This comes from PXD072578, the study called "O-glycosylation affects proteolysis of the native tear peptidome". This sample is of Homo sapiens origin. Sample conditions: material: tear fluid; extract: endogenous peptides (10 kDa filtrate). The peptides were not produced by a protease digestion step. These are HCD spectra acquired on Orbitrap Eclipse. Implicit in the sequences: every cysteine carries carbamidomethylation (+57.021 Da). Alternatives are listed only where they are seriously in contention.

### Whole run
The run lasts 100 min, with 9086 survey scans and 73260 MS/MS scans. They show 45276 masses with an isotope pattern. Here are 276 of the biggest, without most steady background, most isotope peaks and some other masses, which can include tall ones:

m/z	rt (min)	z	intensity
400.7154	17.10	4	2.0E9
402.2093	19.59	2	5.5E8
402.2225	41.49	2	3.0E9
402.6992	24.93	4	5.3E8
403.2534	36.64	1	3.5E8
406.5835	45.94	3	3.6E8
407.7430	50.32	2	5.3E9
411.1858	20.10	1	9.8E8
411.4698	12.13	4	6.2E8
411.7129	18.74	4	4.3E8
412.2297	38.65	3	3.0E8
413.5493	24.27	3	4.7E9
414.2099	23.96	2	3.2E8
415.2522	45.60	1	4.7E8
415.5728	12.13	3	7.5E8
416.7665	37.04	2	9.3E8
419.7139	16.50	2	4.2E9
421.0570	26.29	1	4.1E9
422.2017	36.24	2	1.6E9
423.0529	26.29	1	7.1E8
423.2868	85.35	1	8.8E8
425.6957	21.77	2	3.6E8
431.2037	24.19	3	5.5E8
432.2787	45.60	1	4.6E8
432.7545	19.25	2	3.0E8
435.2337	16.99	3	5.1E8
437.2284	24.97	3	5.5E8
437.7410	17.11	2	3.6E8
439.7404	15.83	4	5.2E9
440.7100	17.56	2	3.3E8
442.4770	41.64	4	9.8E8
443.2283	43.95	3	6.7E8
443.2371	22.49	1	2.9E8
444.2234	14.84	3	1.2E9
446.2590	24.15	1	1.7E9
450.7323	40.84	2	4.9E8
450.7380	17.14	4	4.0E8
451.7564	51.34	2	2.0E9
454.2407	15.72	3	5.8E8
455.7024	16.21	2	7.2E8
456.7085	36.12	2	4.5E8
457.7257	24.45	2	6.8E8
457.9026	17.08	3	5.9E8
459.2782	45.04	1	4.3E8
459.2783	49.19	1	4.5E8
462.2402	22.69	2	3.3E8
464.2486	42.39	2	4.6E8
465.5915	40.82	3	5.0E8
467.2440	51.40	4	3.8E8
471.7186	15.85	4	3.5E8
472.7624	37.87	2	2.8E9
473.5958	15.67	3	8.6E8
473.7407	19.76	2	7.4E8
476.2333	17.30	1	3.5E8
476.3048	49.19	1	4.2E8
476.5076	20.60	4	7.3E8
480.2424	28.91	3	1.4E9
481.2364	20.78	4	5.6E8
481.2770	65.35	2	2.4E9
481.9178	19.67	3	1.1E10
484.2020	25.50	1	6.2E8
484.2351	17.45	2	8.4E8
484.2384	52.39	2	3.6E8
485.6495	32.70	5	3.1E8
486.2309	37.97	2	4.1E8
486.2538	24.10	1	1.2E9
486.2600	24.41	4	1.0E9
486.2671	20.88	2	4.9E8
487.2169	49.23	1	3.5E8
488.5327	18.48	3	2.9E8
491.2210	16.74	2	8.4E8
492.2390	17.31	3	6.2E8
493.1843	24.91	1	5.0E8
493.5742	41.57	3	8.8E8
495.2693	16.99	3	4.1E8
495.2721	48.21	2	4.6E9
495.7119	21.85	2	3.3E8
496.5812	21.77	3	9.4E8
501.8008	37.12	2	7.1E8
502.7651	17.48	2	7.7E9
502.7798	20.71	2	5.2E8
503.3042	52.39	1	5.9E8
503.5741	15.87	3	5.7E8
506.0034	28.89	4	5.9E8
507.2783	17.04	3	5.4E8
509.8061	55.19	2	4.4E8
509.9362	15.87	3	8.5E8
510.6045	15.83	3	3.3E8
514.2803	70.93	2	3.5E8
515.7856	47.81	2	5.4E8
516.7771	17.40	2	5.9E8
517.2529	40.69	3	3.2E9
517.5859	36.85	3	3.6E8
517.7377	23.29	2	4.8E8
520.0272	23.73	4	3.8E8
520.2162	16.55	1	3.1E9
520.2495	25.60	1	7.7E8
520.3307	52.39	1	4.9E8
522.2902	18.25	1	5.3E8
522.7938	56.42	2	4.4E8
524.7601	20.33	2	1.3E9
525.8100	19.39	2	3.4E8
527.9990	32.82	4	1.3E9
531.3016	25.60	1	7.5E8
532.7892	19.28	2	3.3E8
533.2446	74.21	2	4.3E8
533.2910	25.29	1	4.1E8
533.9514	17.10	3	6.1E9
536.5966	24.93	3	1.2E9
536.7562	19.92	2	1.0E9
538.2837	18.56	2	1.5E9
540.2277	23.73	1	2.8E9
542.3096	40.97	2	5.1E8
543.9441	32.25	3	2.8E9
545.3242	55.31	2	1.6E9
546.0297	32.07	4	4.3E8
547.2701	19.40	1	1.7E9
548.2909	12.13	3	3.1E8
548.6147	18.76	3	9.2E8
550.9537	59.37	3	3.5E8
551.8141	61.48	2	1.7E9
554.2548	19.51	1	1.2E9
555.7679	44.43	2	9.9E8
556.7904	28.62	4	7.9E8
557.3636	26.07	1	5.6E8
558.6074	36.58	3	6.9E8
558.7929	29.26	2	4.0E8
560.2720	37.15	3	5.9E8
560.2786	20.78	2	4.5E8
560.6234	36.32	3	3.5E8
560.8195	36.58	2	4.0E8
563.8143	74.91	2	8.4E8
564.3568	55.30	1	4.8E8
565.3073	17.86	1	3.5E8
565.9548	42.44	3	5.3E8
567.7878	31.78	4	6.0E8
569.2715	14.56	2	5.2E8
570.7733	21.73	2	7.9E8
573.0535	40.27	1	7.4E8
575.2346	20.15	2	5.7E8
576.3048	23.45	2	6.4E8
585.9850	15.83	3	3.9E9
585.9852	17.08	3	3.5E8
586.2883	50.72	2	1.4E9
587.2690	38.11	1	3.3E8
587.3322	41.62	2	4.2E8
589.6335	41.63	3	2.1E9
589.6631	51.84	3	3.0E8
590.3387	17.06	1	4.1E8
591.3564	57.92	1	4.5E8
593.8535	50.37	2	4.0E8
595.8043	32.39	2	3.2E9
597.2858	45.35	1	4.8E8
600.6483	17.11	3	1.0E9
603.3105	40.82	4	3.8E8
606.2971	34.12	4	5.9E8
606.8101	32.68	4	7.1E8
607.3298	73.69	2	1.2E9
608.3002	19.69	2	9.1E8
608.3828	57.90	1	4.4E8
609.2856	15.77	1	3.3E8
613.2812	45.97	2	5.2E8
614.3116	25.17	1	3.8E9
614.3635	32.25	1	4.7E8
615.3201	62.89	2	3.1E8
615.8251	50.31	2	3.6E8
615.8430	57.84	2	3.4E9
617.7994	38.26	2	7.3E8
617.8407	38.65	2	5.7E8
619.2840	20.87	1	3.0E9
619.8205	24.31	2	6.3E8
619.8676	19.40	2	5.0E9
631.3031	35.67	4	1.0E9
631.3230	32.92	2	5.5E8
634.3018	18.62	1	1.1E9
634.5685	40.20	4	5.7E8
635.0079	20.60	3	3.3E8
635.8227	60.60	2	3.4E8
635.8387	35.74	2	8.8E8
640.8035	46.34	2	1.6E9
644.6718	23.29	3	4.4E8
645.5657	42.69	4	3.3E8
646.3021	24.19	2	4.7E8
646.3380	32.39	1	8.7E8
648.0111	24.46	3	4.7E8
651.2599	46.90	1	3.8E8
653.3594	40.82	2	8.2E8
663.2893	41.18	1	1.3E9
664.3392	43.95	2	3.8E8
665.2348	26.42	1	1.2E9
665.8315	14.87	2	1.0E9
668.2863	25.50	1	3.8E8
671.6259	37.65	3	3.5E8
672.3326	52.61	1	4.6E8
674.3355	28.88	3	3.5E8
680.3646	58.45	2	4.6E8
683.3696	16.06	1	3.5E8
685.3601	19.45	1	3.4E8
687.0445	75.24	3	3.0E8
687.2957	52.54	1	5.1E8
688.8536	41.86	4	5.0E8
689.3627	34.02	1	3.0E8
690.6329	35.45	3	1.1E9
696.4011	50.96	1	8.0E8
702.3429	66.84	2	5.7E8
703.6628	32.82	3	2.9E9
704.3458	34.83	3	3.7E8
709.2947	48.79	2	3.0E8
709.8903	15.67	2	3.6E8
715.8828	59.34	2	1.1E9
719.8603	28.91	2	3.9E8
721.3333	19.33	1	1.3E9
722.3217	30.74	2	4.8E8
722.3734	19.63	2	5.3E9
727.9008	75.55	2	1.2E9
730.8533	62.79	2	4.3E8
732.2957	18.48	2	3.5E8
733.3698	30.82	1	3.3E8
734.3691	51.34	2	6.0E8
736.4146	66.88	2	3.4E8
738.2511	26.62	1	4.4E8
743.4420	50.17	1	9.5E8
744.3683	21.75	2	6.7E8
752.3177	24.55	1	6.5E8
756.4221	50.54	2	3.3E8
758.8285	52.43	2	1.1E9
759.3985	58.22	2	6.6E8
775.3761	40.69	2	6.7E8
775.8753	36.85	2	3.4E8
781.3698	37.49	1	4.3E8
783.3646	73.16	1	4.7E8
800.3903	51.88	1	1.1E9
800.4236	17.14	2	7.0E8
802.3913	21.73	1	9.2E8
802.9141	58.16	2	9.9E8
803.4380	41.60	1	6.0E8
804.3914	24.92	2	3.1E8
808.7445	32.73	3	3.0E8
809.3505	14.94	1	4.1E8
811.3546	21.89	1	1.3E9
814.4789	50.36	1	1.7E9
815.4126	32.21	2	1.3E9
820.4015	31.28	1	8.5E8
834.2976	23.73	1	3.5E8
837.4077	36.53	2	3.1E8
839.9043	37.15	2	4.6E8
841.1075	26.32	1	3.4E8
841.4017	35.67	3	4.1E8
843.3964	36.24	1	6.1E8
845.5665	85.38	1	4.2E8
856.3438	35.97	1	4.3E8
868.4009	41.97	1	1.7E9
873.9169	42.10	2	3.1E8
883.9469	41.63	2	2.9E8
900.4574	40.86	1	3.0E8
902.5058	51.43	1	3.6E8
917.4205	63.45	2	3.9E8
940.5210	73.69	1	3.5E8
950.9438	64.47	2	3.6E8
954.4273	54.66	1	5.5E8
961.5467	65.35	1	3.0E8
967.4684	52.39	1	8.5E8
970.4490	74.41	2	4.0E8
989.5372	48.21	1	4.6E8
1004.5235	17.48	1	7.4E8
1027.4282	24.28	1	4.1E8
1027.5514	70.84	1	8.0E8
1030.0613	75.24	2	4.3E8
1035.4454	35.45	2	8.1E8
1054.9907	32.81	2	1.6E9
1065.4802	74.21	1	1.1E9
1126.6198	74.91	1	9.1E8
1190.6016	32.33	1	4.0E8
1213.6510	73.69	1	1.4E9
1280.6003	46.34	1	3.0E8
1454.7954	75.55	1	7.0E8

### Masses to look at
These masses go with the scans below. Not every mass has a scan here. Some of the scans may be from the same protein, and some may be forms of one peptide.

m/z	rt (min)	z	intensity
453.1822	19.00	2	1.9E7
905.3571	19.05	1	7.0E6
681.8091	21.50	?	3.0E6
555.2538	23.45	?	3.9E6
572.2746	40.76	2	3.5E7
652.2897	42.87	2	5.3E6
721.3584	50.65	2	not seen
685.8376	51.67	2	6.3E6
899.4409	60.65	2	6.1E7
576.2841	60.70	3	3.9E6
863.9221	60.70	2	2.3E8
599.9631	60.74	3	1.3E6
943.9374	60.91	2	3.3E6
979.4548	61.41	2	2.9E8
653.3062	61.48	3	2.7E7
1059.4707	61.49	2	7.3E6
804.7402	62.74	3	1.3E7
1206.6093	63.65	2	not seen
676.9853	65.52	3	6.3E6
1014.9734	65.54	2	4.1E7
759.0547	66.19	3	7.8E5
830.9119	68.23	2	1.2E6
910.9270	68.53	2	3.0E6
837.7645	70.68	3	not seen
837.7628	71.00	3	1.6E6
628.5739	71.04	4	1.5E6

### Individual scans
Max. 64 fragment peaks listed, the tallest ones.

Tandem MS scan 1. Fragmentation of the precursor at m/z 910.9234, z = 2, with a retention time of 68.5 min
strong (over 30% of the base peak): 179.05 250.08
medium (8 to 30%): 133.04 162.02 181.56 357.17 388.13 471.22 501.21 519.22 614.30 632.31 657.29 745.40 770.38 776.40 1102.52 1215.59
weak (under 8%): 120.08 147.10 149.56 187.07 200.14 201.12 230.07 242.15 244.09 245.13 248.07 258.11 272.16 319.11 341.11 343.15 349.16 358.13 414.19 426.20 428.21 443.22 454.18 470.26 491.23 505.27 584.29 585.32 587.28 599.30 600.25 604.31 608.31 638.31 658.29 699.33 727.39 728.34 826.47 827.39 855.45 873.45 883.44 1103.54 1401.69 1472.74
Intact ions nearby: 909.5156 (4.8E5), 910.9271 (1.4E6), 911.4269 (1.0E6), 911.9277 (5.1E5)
Best candidate: LSCSALLQDNIADAVAC [0.99]
Protein: Lysozyme C (LYZ, P61626)
Assignments:
179.05: y1
250.08: y2
632.31: b6
501.21: b5-H2O
133.04: imm C(cam)
745.40: b7
614.30: b6-H2O
519.22: b5
1102.52: b10
357.17: internal LQD
1215.59: b11
258.11: internal ADA
855.45: b8-H2O
349.16: y3
727.39: b7-H2O
272.16: internal SAL
873.45: b8
187.07: internal AD
248.07: internal SC
491.23: a5
358.13: internal QDN
1401.69: b13
201.12: b2
242.15: internal LQ
604.31: a6
470.26: internal LLQD

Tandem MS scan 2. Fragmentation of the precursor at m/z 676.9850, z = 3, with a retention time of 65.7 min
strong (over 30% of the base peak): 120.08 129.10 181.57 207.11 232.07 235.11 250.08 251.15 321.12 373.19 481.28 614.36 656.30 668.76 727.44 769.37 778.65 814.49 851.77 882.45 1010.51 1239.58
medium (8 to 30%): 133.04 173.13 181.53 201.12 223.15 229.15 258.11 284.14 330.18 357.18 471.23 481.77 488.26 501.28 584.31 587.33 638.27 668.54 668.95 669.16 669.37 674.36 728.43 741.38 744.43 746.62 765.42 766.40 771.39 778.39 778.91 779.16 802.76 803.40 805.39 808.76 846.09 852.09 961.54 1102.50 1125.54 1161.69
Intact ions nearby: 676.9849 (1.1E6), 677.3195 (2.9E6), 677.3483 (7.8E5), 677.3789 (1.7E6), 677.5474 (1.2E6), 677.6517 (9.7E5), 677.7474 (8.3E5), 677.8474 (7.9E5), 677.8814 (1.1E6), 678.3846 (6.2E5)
Best candidate: HLSCSALLQDNIADAVACA [0.99]
Protein: Lysozyme C (LYZ, P61626)
Assignments:
769.37: b7
250.08: y2
882.45: b8
232.07: y2-H2O
1239.58: b11
251.15: b2
321.12: y3
1010.51: b9
133.04: imm C(cam)
805.39: b15^2
223.15: a2
638.27: b6-H2O
1125.54: b10
357.18: internal LQD

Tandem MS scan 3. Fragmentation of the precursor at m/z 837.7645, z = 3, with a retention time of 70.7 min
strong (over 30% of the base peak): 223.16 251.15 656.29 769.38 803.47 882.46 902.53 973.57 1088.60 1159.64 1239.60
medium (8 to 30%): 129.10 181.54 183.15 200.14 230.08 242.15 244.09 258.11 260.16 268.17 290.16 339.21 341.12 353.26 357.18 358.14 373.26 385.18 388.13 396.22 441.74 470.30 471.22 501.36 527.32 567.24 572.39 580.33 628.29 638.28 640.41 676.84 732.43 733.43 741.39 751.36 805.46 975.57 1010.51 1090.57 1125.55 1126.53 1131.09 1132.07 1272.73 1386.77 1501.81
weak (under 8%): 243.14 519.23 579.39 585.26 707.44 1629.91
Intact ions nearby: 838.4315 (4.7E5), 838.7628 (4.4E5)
Compared with scan 2, this peptide measures about 482.34 Da heavier. Recurring here: scan 2's b2, b7, b8, b9, b10 and b11. Moved by the same mass: that scan's y2 to 732.43 (y6 here), y3 to 803.47 (y7 here).
Best candidate: HLSCSALLQDNIADAVACAKRVV [0.99]
Protein: Lysozyme C (LYZ, P61626)
Assignments:
1159.64: y11
769.38: b7
803.47: y7
251.15: b2
973.57: y9
1088.60: y10
656.29: b6
223.16: a2
882.46: b8
902.53: y8
1239.60: b11
732.43: y6
242.15: internal LQ
1131.09: y21^2
1125.55: b10
638.28: b6-H2O
1501.81: y14
373.26: y3
676.84: b12^2
1272.73: y12
1010.51: b9
244.09: internal QD
572.39: y5
357.18: internal LQD
441.74: b8^2
1386.77: y13
471.22: internal LQDN
230.08: internal DN
200.14: internal AK
501.36: y4
258.11: internal ADA
580.33: y11^2
751.36: b7-H2O
628.29: a6
358.14: internal QDN
567.24: b5-H2O
585.26: b5

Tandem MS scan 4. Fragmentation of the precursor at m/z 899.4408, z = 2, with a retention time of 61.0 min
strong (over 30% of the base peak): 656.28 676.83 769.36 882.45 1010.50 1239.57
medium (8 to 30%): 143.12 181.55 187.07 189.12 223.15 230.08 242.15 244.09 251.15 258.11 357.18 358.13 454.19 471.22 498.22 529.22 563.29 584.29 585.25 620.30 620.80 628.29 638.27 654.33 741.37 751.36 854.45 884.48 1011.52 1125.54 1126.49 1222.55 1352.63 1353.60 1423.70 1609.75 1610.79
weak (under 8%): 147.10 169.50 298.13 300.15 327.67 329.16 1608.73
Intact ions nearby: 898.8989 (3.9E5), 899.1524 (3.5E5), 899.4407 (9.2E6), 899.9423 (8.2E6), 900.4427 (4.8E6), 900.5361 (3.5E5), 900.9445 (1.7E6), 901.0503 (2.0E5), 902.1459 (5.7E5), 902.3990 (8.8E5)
Compared with scan 2, the neutral mass is about 231.07 Da lighter. Recurring here: scan 2's b2, b7, b8, b9, b10 and b11.
Best candidate: HLSCSALLQDNIADAVA [0.99]
Protein: Lysozyme C (LYZ, P61626)
Assignments:
769.36: b7
882.45: b8
676.83: b12^2
1239.57: b11
1010.50: b9
656.28: b6
251.15: b2
1125.54: b10
1011.52: y10-H2O
223.15: a2
741.37: a7
1609.75: b15
189.12: y2
230.08: internal DN
638.27: b6-H2O
357.18: y4-H2O
187.07: internal AD
358.13: internal QDN
471.22: internal LQDN
620.80: b11^2 13C
1423.70: b13
620.30: b11^2
258.11: internal ADA
1222.55: b11-NH3
751.36: b7-H2O
498.22: b4
242.15: y3-H2O
244.09: internal QD
854.45: a8
585.25: b5

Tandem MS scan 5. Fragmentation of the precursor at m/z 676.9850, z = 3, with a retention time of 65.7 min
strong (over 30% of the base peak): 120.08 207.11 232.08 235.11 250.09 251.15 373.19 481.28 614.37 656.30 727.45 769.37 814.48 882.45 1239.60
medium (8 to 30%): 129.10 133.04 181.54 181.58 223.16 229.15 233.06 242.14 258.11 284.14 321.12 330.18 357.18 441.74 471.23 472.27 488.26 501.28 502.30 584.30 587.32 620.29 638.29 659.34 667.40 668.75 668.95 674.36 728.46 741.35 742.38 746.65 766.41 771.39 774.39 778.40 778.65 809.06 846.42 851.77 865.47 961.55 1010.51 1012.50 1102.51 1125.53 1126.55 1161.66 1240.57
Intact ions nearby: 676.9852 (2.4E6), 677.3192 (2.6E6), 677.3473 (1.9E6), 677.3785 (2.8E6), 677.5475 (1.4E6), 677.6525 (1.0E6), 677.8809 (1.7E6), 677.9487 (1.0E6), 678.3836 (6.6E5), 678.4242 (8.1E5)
Same precursor as scan 2 and at about the same time. Recurring here: that scan's b2, b7, b8, b9, b10, b11, y2 and y3.
Best candidate: HLSCSALLQDNIADAVACA [0.90]
Protein: Lysozyme C (LYZ, P61626)
Assignments:
769.37: b7
250.09: y2
882.45: b8
1239.60: b11
251.15: b2
232.08: y2-H2O
133.04: imm C(cam)
223.16: a2
321.12: y3
1010.51: b9
1125.53: b10
441.74: b8^2
620.29: b11^2
258.11: internal ADA

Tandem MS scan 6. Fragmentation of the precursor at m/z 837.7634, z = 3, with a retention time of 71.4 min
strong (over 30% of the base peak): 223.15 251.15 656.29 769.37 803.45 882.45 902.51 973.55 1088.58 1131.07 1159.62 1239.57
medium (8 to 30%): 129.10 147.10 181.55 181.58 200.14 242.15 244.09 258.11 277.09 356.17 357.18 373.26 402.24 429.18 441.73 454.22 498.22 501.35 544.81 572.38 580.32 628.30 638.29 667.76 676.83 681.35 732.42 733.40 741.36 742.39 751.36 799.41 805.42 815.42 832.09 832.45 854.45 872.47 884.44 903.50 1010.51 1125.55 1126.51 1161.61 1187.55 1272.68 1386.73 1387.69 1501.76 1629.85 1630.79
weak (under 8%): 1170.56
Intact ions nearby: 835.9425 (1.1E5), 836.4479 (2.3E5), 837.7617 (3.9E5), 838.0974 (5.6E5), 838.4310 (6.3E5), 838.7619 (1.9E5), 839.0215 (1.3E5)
The same precursor as scan 3. Recurring here: that scan's y6, y7, y8, y9, y10, y11, y11^2 and y21^2.
Best candidate: HLSCSALLQDNIADAVACAKRVV [0.99]
Protein: Lysozyme C (LYZ, P61626)
Assignments:
1159.62: y11
769.37: b7
803.45: y7
251.15: b2
1088.58: y10
973.55: y9
656.29: b6
882.45: b8
223.15: a2
1131.07: y21^2
902.51: y8
1239.57: b11
732.42: y6
1125.55: b10
242.15: internal LQ
676.83: b12^2
815.42: y15^2
572.38: y5
832.09: parent-NH3^3
1501.76: y14
1010.51: b9
741.36: a7
244.09: internal QD
402.24: y7^2
357.18: internal LQD
373.26: y3
1386.73: y13
751.36: b7-H2O
1629.85: y15
501.35: y4
258.11: internal ADA
441.73: b8^2
742.39: y14-H2O^2
580.32: y11^2
498.22: b4
200.14: internal AK

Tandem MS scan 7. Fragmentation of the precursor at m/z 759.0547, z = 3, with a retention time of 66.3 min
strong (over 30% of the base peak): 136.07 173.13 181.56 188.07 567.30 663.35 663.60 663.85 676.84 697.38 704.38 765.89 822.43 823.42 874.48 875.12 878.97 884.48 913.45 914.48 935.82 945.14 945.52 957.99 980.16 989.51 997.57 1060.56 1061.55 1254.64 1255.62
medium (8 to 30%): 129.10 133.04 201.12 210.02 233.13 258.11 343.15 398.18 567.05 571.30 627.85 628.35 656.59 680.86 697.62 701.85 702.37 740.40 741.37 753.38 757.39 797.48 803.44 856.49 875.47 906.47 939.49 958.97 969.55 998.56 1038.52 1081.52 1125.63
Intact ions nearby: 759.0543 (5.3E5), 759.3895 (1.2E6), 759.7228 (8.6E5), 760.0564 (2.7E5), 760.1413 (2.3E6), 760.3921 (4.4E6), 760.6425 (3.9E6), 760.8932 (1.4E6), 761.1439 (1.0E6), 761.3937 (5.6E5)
Best candidate: LSCSALLQDNIADAVACAKRV [0.99]
Protein: Lysozyme C (LYZ, P61626)
Assignments:
822.43: y15^2
1060.56: y10
765.89: y14^2
173.13: a2
704.38: y6
989.51: y9
878.97: y16^2
874.48: y8
957.99: y18^2
914.48: y17^2
201.12: b2
343.15: b3-H2O
757.39: y14-NH3^2
753.38: parent-NH3^3
258.11: internal ADA
133.04: imm C(cam)
803.44: y7
1081.52: y20^2
701.85: y13^2

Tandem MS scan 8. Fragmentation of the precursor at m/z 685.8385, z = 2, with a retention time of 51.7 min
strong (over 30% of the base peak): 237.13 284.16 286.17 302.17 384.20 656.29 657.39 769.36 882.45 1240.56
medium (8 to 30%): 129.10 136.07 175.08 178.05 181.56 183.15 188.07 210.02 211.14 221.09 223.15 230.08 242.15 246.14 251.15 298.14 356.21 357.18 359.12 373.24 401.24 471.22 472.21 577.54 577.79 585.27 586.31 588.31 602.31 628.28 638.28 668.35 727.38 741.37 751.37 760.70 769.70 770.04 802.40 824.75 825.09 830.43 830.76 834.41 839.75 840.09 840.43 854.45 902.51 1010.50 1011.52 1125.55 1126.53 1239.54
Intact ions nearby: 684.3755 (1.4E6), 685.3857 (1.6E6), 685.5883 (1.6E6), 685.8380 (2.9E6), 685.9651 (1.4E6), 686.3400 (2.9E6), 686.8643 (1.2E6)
Relative to scan 4, the neutral mass is about 427.20 Da lighter. The peaks in common include that scan's b2, b6, b7, b8, b9 and b10.
Best candidate: HLSCSALLQDNI [0.99]
Protein: Lysozyme C (LYZ, P61626)
Assignments:
769.36: b7
882.45: b8
656.29: b6
251.15: b2
741.37: a7
1125.55: b10
638.28: b6-H2O
1010.50: b9
585.27: y5-NH3
472.21: y4-NH3
223.15: a2
357.18: internal LQD
471.22: y4-H2O
246.14: y2
628.28: a6
602.31: y5
854.45: a8

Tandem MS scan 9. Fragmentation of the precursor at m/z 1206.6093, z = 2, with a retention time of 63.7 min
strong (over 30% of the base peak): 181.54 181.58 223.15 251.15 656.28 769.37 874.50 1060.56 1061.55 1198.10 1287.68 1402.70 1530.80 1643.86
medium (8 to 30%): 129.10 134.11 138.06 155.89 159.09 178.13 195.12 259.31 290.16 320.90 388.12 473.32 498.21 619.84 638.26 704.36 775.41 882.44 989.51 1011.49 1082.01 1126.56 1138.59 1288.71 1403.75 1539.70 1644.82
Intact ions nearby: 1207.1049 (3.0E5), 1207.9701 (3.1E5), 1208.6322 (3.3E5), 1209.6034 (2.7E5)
Relative to scan 6, this peptide measures about 99.06 Da lighter. The peaks in common include scan 6's b2, b4, b6, b7 and b8. Shifted by that mass: scan 6's y5 to 473.32 (y4 here), y9 to 874.50 (y8 here), y10 to 989.51 (y9 here), y11 to 1060.56 (y10 here), y13 to 1287.68 (y12 here).
Best candidate: HLSCSALLQDNIADAVACAKRV [0.99]
Protein: Lysozyme C (LYZ, P61626)
Assignments:
251.15: b2
874.50: y8
223.15: a2
1287.68: y12
1643.86: y15
769.37: b7
1402.70: y13
1060.56: y10
656.28: b6
1198.10: parent-NH3^2
989.51: y9
882.44: b8
498.21: b4
638.26: b6-H2O
473.32: y4

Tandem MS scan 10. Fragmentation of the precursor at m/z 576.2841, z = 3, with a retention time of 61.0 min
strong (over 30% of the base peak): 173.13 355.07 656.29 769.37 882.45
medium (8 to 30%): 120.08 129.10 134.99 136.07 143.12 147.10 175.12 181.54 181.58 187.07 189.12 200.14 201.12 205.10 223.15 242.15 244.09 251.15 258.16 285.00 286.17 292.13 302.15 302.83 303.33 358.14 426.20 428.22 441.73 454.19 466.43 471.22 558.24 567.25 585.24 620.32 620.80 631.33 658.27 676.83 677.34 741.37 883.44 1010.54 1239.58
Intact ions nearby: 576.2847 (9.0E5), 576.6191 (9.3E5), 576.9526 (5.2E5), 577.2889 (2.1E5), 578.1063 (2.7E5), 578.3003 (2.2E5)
Compared with scan 4, this peptide measures about 71.04 Da lighter. Shared peaks include scan 4's b2, b5, b6, b7, b8, b11 and b12^2.
Best candidate: HLSCSALLQDNIADAV [0.99]
Protein: Lysozyme C (LYZ, P61626)
Assignments:
769.37: b7
656.29: b6
882.45: b8
1239.58: b11
676.83: b12^2
189.12: y2
741.37: a7
251.15: b2
223.15: a2
441.73: b8^2
585.24: b5

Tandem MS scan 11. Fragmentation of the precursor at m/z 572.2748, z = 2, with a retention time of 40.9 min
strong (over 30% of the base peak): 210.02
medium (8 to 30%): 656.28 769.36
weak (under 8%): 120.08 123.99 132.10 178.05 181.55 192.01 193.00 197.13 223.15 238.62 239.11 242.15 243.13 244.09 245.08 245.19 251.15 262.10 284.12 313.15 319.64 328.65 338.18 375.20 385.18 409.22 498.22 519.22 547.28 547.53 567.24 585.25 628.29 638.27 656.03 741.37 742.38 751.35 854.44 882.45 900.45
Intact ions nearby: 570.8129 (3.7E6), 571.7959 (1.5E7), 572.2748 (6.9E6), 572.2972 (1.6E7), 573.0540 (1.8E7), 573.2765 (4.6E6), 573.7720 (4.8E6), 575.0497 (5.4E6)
Against scan 8, this peptide measures about 227.13 Da lighter. Shared peaks include scan 8's b2, b6, b7 and b8.
Best candidate: HLSCSALLQD [0.99]
Protein: Lysozyme C (LYZ, P61626)
Assignments:
656.28: b6
769.36: b7
251.15: b2
638.27: b6-H2O
244.09: y2-H2O
245.08: y2-NH3
741.37: a7
882.45: b8
585.25: b5
567.24: b5-H2O
223.15: a2
628.29: a6
262.10: y2
319.64: b6-H2O^2
751.35: b7-H2O
284.12: b5-H2O^2
328.65: b6^2
338.18: b3
385.18: b7^2
498.22: b4

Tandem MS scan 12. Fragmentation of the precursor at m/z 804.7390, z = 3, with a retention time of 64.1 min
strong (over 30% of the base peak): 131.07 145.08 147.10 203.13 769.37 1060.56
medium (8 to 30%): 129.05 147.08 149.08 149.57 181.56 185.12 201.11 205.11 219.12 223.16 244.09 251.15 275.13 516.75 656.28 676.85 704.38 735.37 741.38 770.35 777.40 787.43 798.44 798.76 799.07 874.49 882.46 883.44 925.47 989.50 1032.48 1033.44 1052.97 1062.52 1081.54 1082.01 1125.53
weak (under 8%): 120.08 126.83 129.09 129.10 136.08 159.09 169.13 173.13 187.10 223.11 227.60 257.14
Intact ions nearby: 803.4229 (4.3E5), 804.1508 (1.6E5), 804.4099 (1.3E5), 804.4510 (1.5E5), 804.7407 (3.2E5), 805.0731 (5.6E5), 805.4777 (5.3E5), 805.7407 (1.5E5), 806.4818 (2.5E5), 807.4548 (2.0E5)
The same neutral mass as scan 9, at another charge and at about the same time. Recurring here: that scan's b2, b6, b7, y8, y9 and y10.
Best candidate: HLSCSALLQDNIADAVACAKRV [0.90]
Protein: Lysozyme C (LYZ, P61626)
Assignments:
1060.56: y10
769.37: b7
251.15: b2
989.50: y9
874.49: y8
704.38: y6
882.46: b8
656.28: b6
799.07: parent-NH3^3
676.85: b12^2
1081.54: y20^2
741.38: a7
223.16: a2
1125.53: b10

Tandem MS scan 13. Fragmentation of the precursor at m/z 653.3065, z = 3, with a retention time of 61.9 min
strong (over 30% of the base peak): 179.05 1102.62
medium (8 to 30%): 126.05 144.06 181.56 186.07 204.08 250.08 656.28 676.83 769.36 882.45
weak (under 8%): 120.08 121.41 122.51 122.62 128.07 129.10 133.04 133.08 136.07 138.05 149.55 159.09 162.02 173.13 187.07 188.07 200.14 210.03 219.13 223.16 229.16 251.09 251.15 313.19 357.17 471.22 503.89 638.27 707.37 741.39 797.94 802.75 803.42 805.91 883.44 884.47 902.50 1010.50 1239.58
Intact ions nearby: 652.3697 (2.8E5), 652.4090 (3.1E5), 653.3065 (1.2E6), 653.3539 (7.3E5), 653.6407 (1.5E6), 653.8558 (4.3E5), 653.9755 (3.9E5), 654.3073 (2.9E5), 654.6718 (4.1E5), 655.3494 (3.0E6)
Against scan 2, this peptide measures about 71.04 Da lighter. The peaks in common include scan 2's b2, b7, b8, b9 and b11. Shifted by that mass: scan 2's y2 to 179.05 (y1 here), y3 to 250.08 (y2 here).
Best candidate: HLSCSALLQDNIADAVAC [0.99]
Protein: Lysozyme C (LYZ, P61626)
Assignments:
179.05: y1
250.08: y2
769.36: b7
882.45: b8
676.83: b12^2
656.28: b6
1239.58: b11
251.15: b2
357.17: internal LQD
133.04: imm C(cam)
1010.50: b9
223.16: a2
638.27: b6-H2O

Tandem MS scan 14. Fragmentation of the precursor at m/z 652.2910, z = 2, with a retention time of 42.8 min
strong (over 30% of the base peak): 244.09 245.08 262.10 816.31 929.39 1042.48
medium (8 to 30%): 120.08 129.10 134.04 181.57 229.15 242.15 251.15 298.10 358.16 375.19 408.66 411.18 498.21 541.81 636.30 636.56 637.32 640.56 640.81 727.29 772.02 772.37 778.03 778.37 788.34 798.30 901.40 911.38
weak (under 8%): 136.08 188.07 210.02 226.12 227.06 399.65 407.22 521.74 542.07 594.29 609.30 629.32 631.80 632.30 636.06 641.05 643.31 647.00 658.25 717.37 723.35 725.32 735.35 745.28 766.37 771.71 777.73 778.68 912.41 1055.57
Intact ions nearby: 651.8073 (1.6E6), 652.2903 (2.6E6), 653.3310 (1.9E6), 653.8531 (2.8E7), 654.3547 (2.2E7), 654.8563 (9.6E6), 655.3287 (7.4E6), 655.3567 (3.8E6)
Against scan 11, the neutral mass is about 160.03 Da heavier. Shared peaks include that scan's y2. Moved by the same mass: scan 11's b2 to 411.18 (b3 here), b3 to 498.21 (b4 here), b4 to 658.25 (b5 here), b5 to 745.28 (b6 here), b6 to 816.31 (b7 here).
Best candidate: CHLSCSALLQD [0.99]
Protein: Lysozyme C (LYZ, P61626)
Assignments:
929.39: b8
816.31: b7
244.09: y2-H2O
245.08: y2-NH3
1042.48: b9
262.10: y2
298.10: b2
798.30: b7-H2O
411.18: b3
242.15: internal LQ
901.40: a8
375.19: y3
358.16: y3-NH3
498.21: b4
251.15: internal HL
134.04: y1
911.38: b8-H2O
408.66: b7^2
745.28: b6
658.25: b5
629.32: y6-NH3
399.65: b7-H2O^2
521.74: b9^2

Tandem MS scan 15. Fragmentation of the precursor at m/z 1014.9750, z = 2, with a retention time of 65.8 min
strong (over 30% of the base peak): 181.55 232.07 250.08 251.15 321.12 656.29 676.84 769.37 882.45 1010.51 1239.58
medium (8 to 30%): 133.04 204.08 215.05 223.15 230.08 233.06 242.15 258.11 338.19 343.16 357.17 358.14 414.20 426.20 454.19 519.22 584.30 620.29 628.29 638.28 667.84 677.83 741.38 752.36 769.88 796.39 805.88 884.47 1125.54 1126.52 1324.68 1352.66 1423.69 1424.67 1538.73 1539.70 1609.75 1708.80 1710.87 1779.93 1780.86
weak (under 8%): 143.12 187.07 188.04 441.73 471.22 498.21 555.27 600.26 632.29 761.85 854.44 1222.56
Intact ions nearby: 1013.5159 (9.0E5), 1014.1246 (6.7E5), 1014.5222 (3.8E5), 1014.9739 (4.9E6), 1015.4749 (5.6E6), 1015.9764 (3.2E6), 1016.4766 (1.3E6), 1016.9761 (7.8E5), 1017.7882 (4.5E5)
Same neutral mass as scan 2, in a different charge state and at about the same time. Shared peaks include that scan's b2, b7, b8, b9, b10, b11, y2 and y3.
Best candidate: HLSCSALLQDNIADAVACA [0.99]
Protein: Lysozyme C (LYZ, P61626)
Assignments:
250.08: y2
769.37: b7
232.07: y2-H2O
882.45: b8
656.29: b6
251.15: b2
1239.58: b11
321.12: y3
676.84: b12^2
1010.51: b9
1352.66: b12
1609.75: b15
1125.54: b10
223.15: a2
638.28: b6-H2O
357.17: internal LQD
1423.69: b13
133.04: imm C(cam)
1538.73: b14
620.29: b11^2
258.11: internal ADA
338.19: b3
230.08: internal DN
769.88: b14^2
358.14: internal QDN
796.39: b15-H2O^2
667.84: b12-H2O^2
343.16: internal DNI
187.07: internal AD
498.21: b4
1222.56: b11-NH3

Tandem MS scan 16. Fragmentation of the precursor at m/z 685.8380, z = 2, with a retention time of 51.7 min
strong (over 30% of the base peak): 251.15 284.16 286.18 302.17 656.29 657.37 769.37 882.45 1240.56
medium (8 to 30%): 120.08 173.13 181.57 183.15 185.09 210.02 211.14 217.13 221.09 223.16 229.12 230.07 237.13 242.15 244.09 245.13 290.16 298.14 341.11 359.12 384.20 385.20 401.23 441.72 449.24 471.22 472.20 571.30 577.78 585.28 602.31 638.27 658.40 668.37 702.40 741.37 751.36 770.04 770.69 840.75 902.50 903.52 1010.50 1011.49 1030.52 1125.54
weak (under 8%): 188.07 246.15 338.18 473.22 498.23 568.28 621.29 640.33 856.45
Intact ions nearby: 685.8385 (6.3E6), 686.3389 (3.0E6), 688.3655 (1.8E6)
The same precursor as scan 8 and at about the same time. Shared peaks include that scan's b2, b6, b7, b8, b9, b10, y2 and y5.
Best candidate: HLSCSALLQDNI [0.99]
Protein: Lysozyme C (LYZ, P61626)
Assignments:
769.37: b7
882.45: b8
656.29: b6
251.15: b2
638.27: b6-H2O
1010.50: b9
741.37: a7
1125.54: b10
223.16: a2
472.20: y4-NH3
602.31: y5
585.28: y5-NH3
229.12: y2-NH3
471.22: y4-H2O
751.36: b7-H2O
856.45: y8-NH3
246.15: y2
338.18: b3

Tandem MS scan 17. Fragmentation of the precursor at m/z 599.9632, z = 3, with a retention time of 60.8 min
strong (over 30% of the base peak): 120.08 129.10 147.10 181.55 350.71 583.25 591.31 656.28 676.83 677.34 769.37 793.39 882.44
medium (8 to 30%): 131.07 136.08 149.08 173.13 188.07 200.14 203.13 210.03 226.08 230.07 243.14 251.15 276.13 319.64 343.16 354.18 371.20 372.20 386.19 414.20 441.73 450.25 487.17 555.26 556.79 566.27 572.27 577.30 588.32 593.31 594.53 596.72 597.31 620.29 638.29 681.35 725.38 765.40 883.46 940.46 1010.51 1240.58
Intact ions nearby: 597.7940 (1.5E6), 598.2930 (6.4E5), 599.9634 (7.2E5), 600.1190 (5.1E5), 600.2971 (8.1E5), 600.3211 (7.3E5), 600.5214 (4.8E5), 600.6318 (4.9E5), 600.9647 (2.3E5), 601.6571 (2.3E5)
Same neutral mass as scan 4, in a different charge state and at about the same time. Recurring here: scan 4's b2, b6, b7, b8, b9, b11^2 and b12^2.
Best candidate: HLSCSALLQDNIADAVA [0.90]
Protein: Lysozyme C (LYZ, P61626)
Assignments:
769.37: b7
656.28: b6
882.44: b8
677.34: b12^2 13C
676.83: b12^2
1010.51: b9
414.20: internal DNIA
441.73: b8^2
620.29: b11^2
251.15: b2
319.64: b6-H2O^2

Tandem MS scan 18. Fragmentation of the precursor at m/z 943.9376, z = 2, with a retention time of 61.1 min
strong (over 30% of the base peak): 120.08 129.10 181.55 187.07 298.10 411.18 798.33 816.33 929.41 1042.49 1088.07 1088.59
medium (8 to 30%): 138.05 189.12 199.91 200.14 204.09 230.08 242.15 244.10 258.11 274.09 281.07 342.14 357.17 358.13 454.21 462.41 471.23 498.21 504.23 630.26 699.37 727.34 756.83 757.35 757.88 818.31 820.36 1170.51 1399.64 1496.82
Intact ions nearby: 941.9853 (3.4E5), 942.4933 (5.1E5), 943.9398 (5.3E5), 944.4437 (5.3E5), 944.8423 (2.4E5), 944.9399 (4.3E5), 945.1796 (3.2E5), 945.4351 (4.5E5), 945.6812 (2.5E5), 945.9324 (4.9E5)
Against scan 10, this peptide measures about 160.03 Da heavier. Recurring here: that scan's y2. Moved by the same mass: that scan's b2 to 411.18 (b3 here), b6 to 816.33 (b7 here), b7 to 929.41 (b8 here), b8 to 1042.49 (b9 here).
Best candidate: CHLSCSALLQDNIADAV [0.90]
Protein: Lysozyme C (LYZ, P61626)
Assignments:
929.41: b8
298.10: b2
816.33: b7
1042.49: b9
411.18: b3
357.17: y4-H2O
1399.64: b12
498.21: b4
189.12: y2

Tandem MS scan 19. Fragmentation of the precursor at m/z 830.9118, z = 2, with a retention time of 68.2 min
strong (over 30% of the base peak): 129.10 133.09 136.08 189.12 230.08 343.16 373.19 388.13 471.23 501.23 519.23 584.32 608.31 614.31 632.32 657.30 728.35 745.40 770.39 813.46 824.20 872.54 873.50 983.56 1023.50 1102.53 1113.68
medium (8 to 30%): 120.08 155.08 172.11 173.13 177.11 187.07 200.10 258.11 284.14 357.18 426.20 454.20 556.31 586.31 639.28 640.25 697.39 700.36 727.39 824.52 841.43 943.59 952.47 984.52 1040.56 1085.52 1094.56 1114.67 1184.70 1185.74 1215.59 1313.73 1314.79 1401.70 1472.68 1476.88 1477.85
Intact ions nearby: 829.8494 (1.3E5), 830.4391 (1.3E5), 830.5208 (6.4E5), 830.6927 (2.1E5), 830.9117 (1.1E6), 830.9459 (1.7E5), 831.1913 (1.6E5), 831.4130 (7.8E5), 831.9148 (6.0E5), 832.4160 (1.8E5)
Against scan 4, the neutral mass is about 137.06 Da lighter. The peaks in common include that scan's y2. Moved by the same mass: scan 4's b6 to 519.23 (b5 here), b7 to 632.32 (b6 here), b8 to 745.40 (b7 here), b11 to 1102.53 (b10 here).
Best candidate: LSCSALLQDNIADAVA [0.90]
Protein: Lysozyme C (LYZ, P61626)
Assignments:
632.32: b6
745.40: b7
519.23: b5
1102.53: b10
614.31: b6-H2O
501.23: b5-H2O
770.39: y8-H2O
471.23: internal LQDN
189.12: y2
727.39: b7-H2O
258.11: internal ADA
357.18: y4-H2O
1215.59: b11
1401.70: b13
173.13: a2
1085.52: b10-NH3

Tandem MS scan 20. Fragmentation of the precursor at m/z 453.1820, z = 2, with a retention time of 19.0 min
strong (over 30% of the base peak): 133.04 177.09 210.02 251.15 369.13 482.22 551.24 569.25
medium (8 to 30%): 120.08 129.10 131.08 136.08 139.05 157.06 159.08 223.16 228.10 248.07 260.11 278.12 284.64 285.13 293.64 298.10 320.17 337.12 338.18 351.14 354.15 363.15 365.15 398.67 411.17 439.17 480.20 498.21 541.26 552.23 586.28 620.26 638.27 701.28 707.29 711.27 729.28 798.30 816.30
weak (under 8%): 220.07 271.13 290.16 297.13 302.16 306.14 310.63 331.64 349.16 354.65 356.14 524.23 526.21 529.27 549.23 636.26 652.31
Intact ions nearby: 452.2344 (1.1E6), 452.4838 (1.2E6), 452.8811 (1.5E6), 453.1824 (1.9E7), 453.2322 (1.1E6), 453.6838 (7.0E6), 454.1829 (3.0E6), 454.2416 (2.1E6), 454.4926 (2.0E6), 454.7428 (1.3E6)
Best candidate: ACHLSCSA [0.98]
Protein: Lysozyme C (LYZ, P61626)
Assignments:
369.13: b3
177.09: y2
569.25: b5
482.22: b4
133.04: imm C(cam)
251.15: internal HL
551.24: b5-H2O
729.28: b6
298.10: internal CH
498.21: internal CHLS
711.27: b6-H2O
159.08: y2-H2O
223.16: internal HL-CO
338.18: internal HLS
248.07: internal SC
285.13: b5^2
320.17: internal HLS-H2O
816.30: b7
365.15: b6^2
798.30: b7-H2O
541.26: a5
701.28: a6
337.12: y3
220.07: internal SC-CO
356.14: b6-H2O^2

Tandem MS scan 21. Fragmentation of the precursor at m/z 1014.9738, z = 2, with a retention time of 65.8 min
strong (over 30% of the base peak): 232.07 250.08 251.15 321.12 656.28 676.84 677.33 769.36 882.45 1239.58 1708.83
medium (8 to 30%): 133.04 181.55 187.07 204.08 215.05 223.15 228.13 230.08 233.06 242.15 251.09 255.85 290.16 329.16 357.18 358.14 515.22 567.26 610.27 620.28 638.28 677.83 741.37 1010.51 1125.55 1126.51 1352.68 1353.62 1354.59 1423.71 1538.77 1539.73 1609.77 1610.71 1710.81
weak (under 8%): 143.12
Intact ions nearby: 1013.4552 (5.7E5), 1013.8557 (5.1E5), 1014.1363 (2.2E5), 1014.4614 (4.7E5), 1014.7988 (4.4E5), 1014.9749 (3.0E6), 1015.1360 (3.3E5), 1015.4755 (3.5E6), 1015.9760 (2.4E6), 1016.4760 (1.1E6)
Same neutral mass as scan 2, in a different charge state and at about the same time. The peaks in common include scan 2's b2, b7, b8, b9, b10, b11, y2 and y3.
Best candidate: HLSCSALLQDNIADAVACA [0.99]
Protein: Lysozyme C (LYZ, P61626)
Assignments:
250.08: y2
769.36: b7
232.07: y2-H2O
882.45: b8
676.84: b12^2
656.28: b6
1239.58: b11
251.15: b2
321.12: y3
1708.83: b16
741.37: a7
223.15: a2
1010.51: b9
1125.55: b10
638.28: b6-H2O
1609.77: b15
1423.71: b13
133.04: imm C(cam)
1352.68: b12
357.18: internal LQD
242.15: internal LQ
230.08: internal DN

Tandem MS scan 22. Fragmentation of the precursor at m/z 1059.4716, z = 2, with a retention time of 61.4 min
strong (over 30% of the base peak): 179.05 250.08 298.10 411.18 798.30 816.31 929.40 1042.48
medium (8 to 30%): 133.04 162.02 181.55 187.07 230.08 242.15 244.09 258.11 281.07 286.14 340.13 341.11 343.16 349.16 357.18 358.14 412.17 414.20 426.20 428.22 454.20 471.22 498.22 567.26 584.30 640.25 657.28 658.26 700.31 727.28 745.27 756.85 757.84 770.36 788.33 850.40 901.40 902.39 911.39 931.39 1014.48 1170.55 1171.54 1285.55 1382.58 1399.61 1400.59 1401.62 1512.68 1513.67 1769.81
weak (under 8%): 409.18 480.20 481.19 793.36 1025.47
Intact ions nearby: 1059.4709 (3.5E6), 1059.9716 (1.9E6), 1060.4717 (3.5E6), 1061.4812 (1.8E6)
Against scan 13, this peptide measures about 160.03 Da heavier. Recurring here: scan 13's y1 and y2. Moved by the same mass: scan 13's b2 to 411.18 (b3 here), b6 to 816.31 (b7 here), b7 to 929.40 (b8 here), b8 to 1042.48 (b9 here), b9 to 1170.55 (b10 here).
Best candidate: CHLSCSALLQDNIADAVAC [0.99]
Protein: Lysozyme C (LYZ, P61626)
Assignments:
929.40: b8
250.08: y2
179.05: y1
298.10: b2
1042.48: b9
816.31: b7
411.18: b3
798.30: b7-H2O
1170.55: b10
756.85: b13^2
1399.61: b12
357.18: internal LQD
901.40: a8
1285.55: b11
498.22: b4
230.08: internal DN
1171.54: y11-H2O
700.31: b12^2
258.11: internal ADA
471.22: internal LQDN
358.14: internal QDN
242.15: internal LQ
244.09: internal QD
931.39: y9-NH3
1512.68: b13
727.28: b6-H2O
187.07: internal AD
286.14: internal DAV
745.27: b6
911.39: b8-H2O
414.20: internal DNIA
1382.58: b12-NH3
1769.81: b16
133.04: a1
349.16: y3
343.16: internal DNI
480.20: b4-H2O

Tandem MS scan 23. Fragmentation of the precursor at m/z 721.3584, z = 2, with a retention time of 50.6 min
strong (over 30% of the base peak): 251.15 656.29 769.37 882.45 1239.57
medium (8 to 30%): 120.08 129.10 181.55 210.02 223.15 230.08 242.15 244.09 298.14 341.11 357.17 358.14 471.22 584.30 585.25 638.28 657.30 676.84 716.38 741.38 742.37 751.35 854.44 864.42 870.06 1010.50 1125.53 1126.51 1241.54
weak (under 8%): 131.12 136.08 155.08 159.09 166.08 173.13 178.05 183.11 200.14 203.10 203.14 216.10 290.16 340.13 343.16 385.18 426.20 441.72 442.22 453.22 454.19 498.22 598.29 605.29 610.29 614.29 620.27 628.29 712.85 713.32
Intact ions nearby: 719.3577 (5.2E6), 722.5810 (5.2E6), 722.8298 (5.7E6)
Compared with scan 8, this peptide measures about 71.04 Da heavier. The peaks in common include that scan's b2, b6, b7, b8, b9 and b10.
Best candidate: HLSCSALLQDNIA [0.99]
Protein: Lysozyme C (LYZ, P61626)
Assignments:
769.37: b7
882.45: b8
656.29: b6
1239.57: b11
251.15: b2
1125.53: b10
223.15: a2
1010.50: b9
741.38: a7
230.08: internal DN
358.14: internal QDN
244.09: internal QD
242.15: internal LQ
676.84: b12^2
638.28: b6-H2O
471.22: internal LQDN
585.25: b5
751.35: b7-H2O
385.18: b7^2
343.16: internal DNI
628.29: a6
498.22: b4
712.85: parent-NH3^2
203.14: y2
442.22: b8^2 13C
441.72: b8^2
216.10: internal QD-CO

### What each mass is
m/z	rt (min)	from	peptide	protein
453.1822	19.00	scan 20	ACHLSCSA	LYZ
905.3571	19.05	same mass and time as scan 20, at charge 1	ACHLSCSA	LYZ
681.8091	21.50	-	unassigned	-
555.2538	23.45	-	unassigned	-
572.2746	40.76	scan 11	HLSCSALLQD	LYZ
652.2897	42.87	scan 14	CHLSCSALLQD	LYZ
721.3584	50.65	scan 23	HLSCSALLQDNIA	LYZ
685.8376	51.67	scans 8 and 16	HLSCSALLQDNI	LYZ
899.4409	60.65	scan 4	HLSCSALLQDNIADAVA	LYZ
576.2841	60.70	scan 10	HLSCSALLQDNIADAV	LYZ
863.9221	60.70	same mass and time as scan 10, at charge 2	HLSCSALLQDNIADAV	LYZ
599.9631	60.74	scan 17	HLSCSALLQDNIADAVA	LYZ
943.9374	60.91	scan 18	CHLSCSALLQDNIADAV	LYZ
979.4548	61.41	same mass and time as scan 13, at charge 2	HLSCSALLQDNIADAVAC	LYZ
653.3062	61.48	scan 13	HLSCSALLQDNIADAVAC	LYZ
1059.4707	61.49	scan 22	CHLSCSALLQDNIADAVAC	LYZ
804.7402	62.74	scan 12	HLSCSALLQDNIADAVACAKRV	LYZ
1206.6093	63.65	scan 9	HLSCSALLQDNIADAVACAKRV	LYZ
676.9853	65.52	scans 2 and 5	HLSCSALLQDNIADAVACA	LYZ
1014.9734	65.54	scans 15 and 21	HLSCSALLQDNIADAVACA	LYZ
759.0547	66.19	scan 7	LSCSALLQDNIADAVACAKRV	LYZ
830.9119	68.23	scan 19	LSCSALLQDNIADAVA	LYZ
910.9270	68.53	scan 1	LSCSALLQDNIADAVAC	LYZ
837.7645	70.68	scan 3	HLSCSALLQDNIADAVACAKRVV	LYZ
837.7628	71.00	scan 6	HLSCSALLQDNIADAVACAKRVV	LYZ
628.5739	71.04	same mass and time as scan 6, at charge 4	HLSCSALLQDNIADAVACAKRVV	LYZ

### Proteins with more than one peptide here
- Scans 1, 2, 3, 4, 5, 6, 7, 8, 9, 10, 11, 12, 13, 14, 15, 16, 17, 18, 19, 20, 21, 22 and 23: 16 peptides of Lysozyme C (LYZ, P61626). These scans cover residues 94-118 of its 148 residues.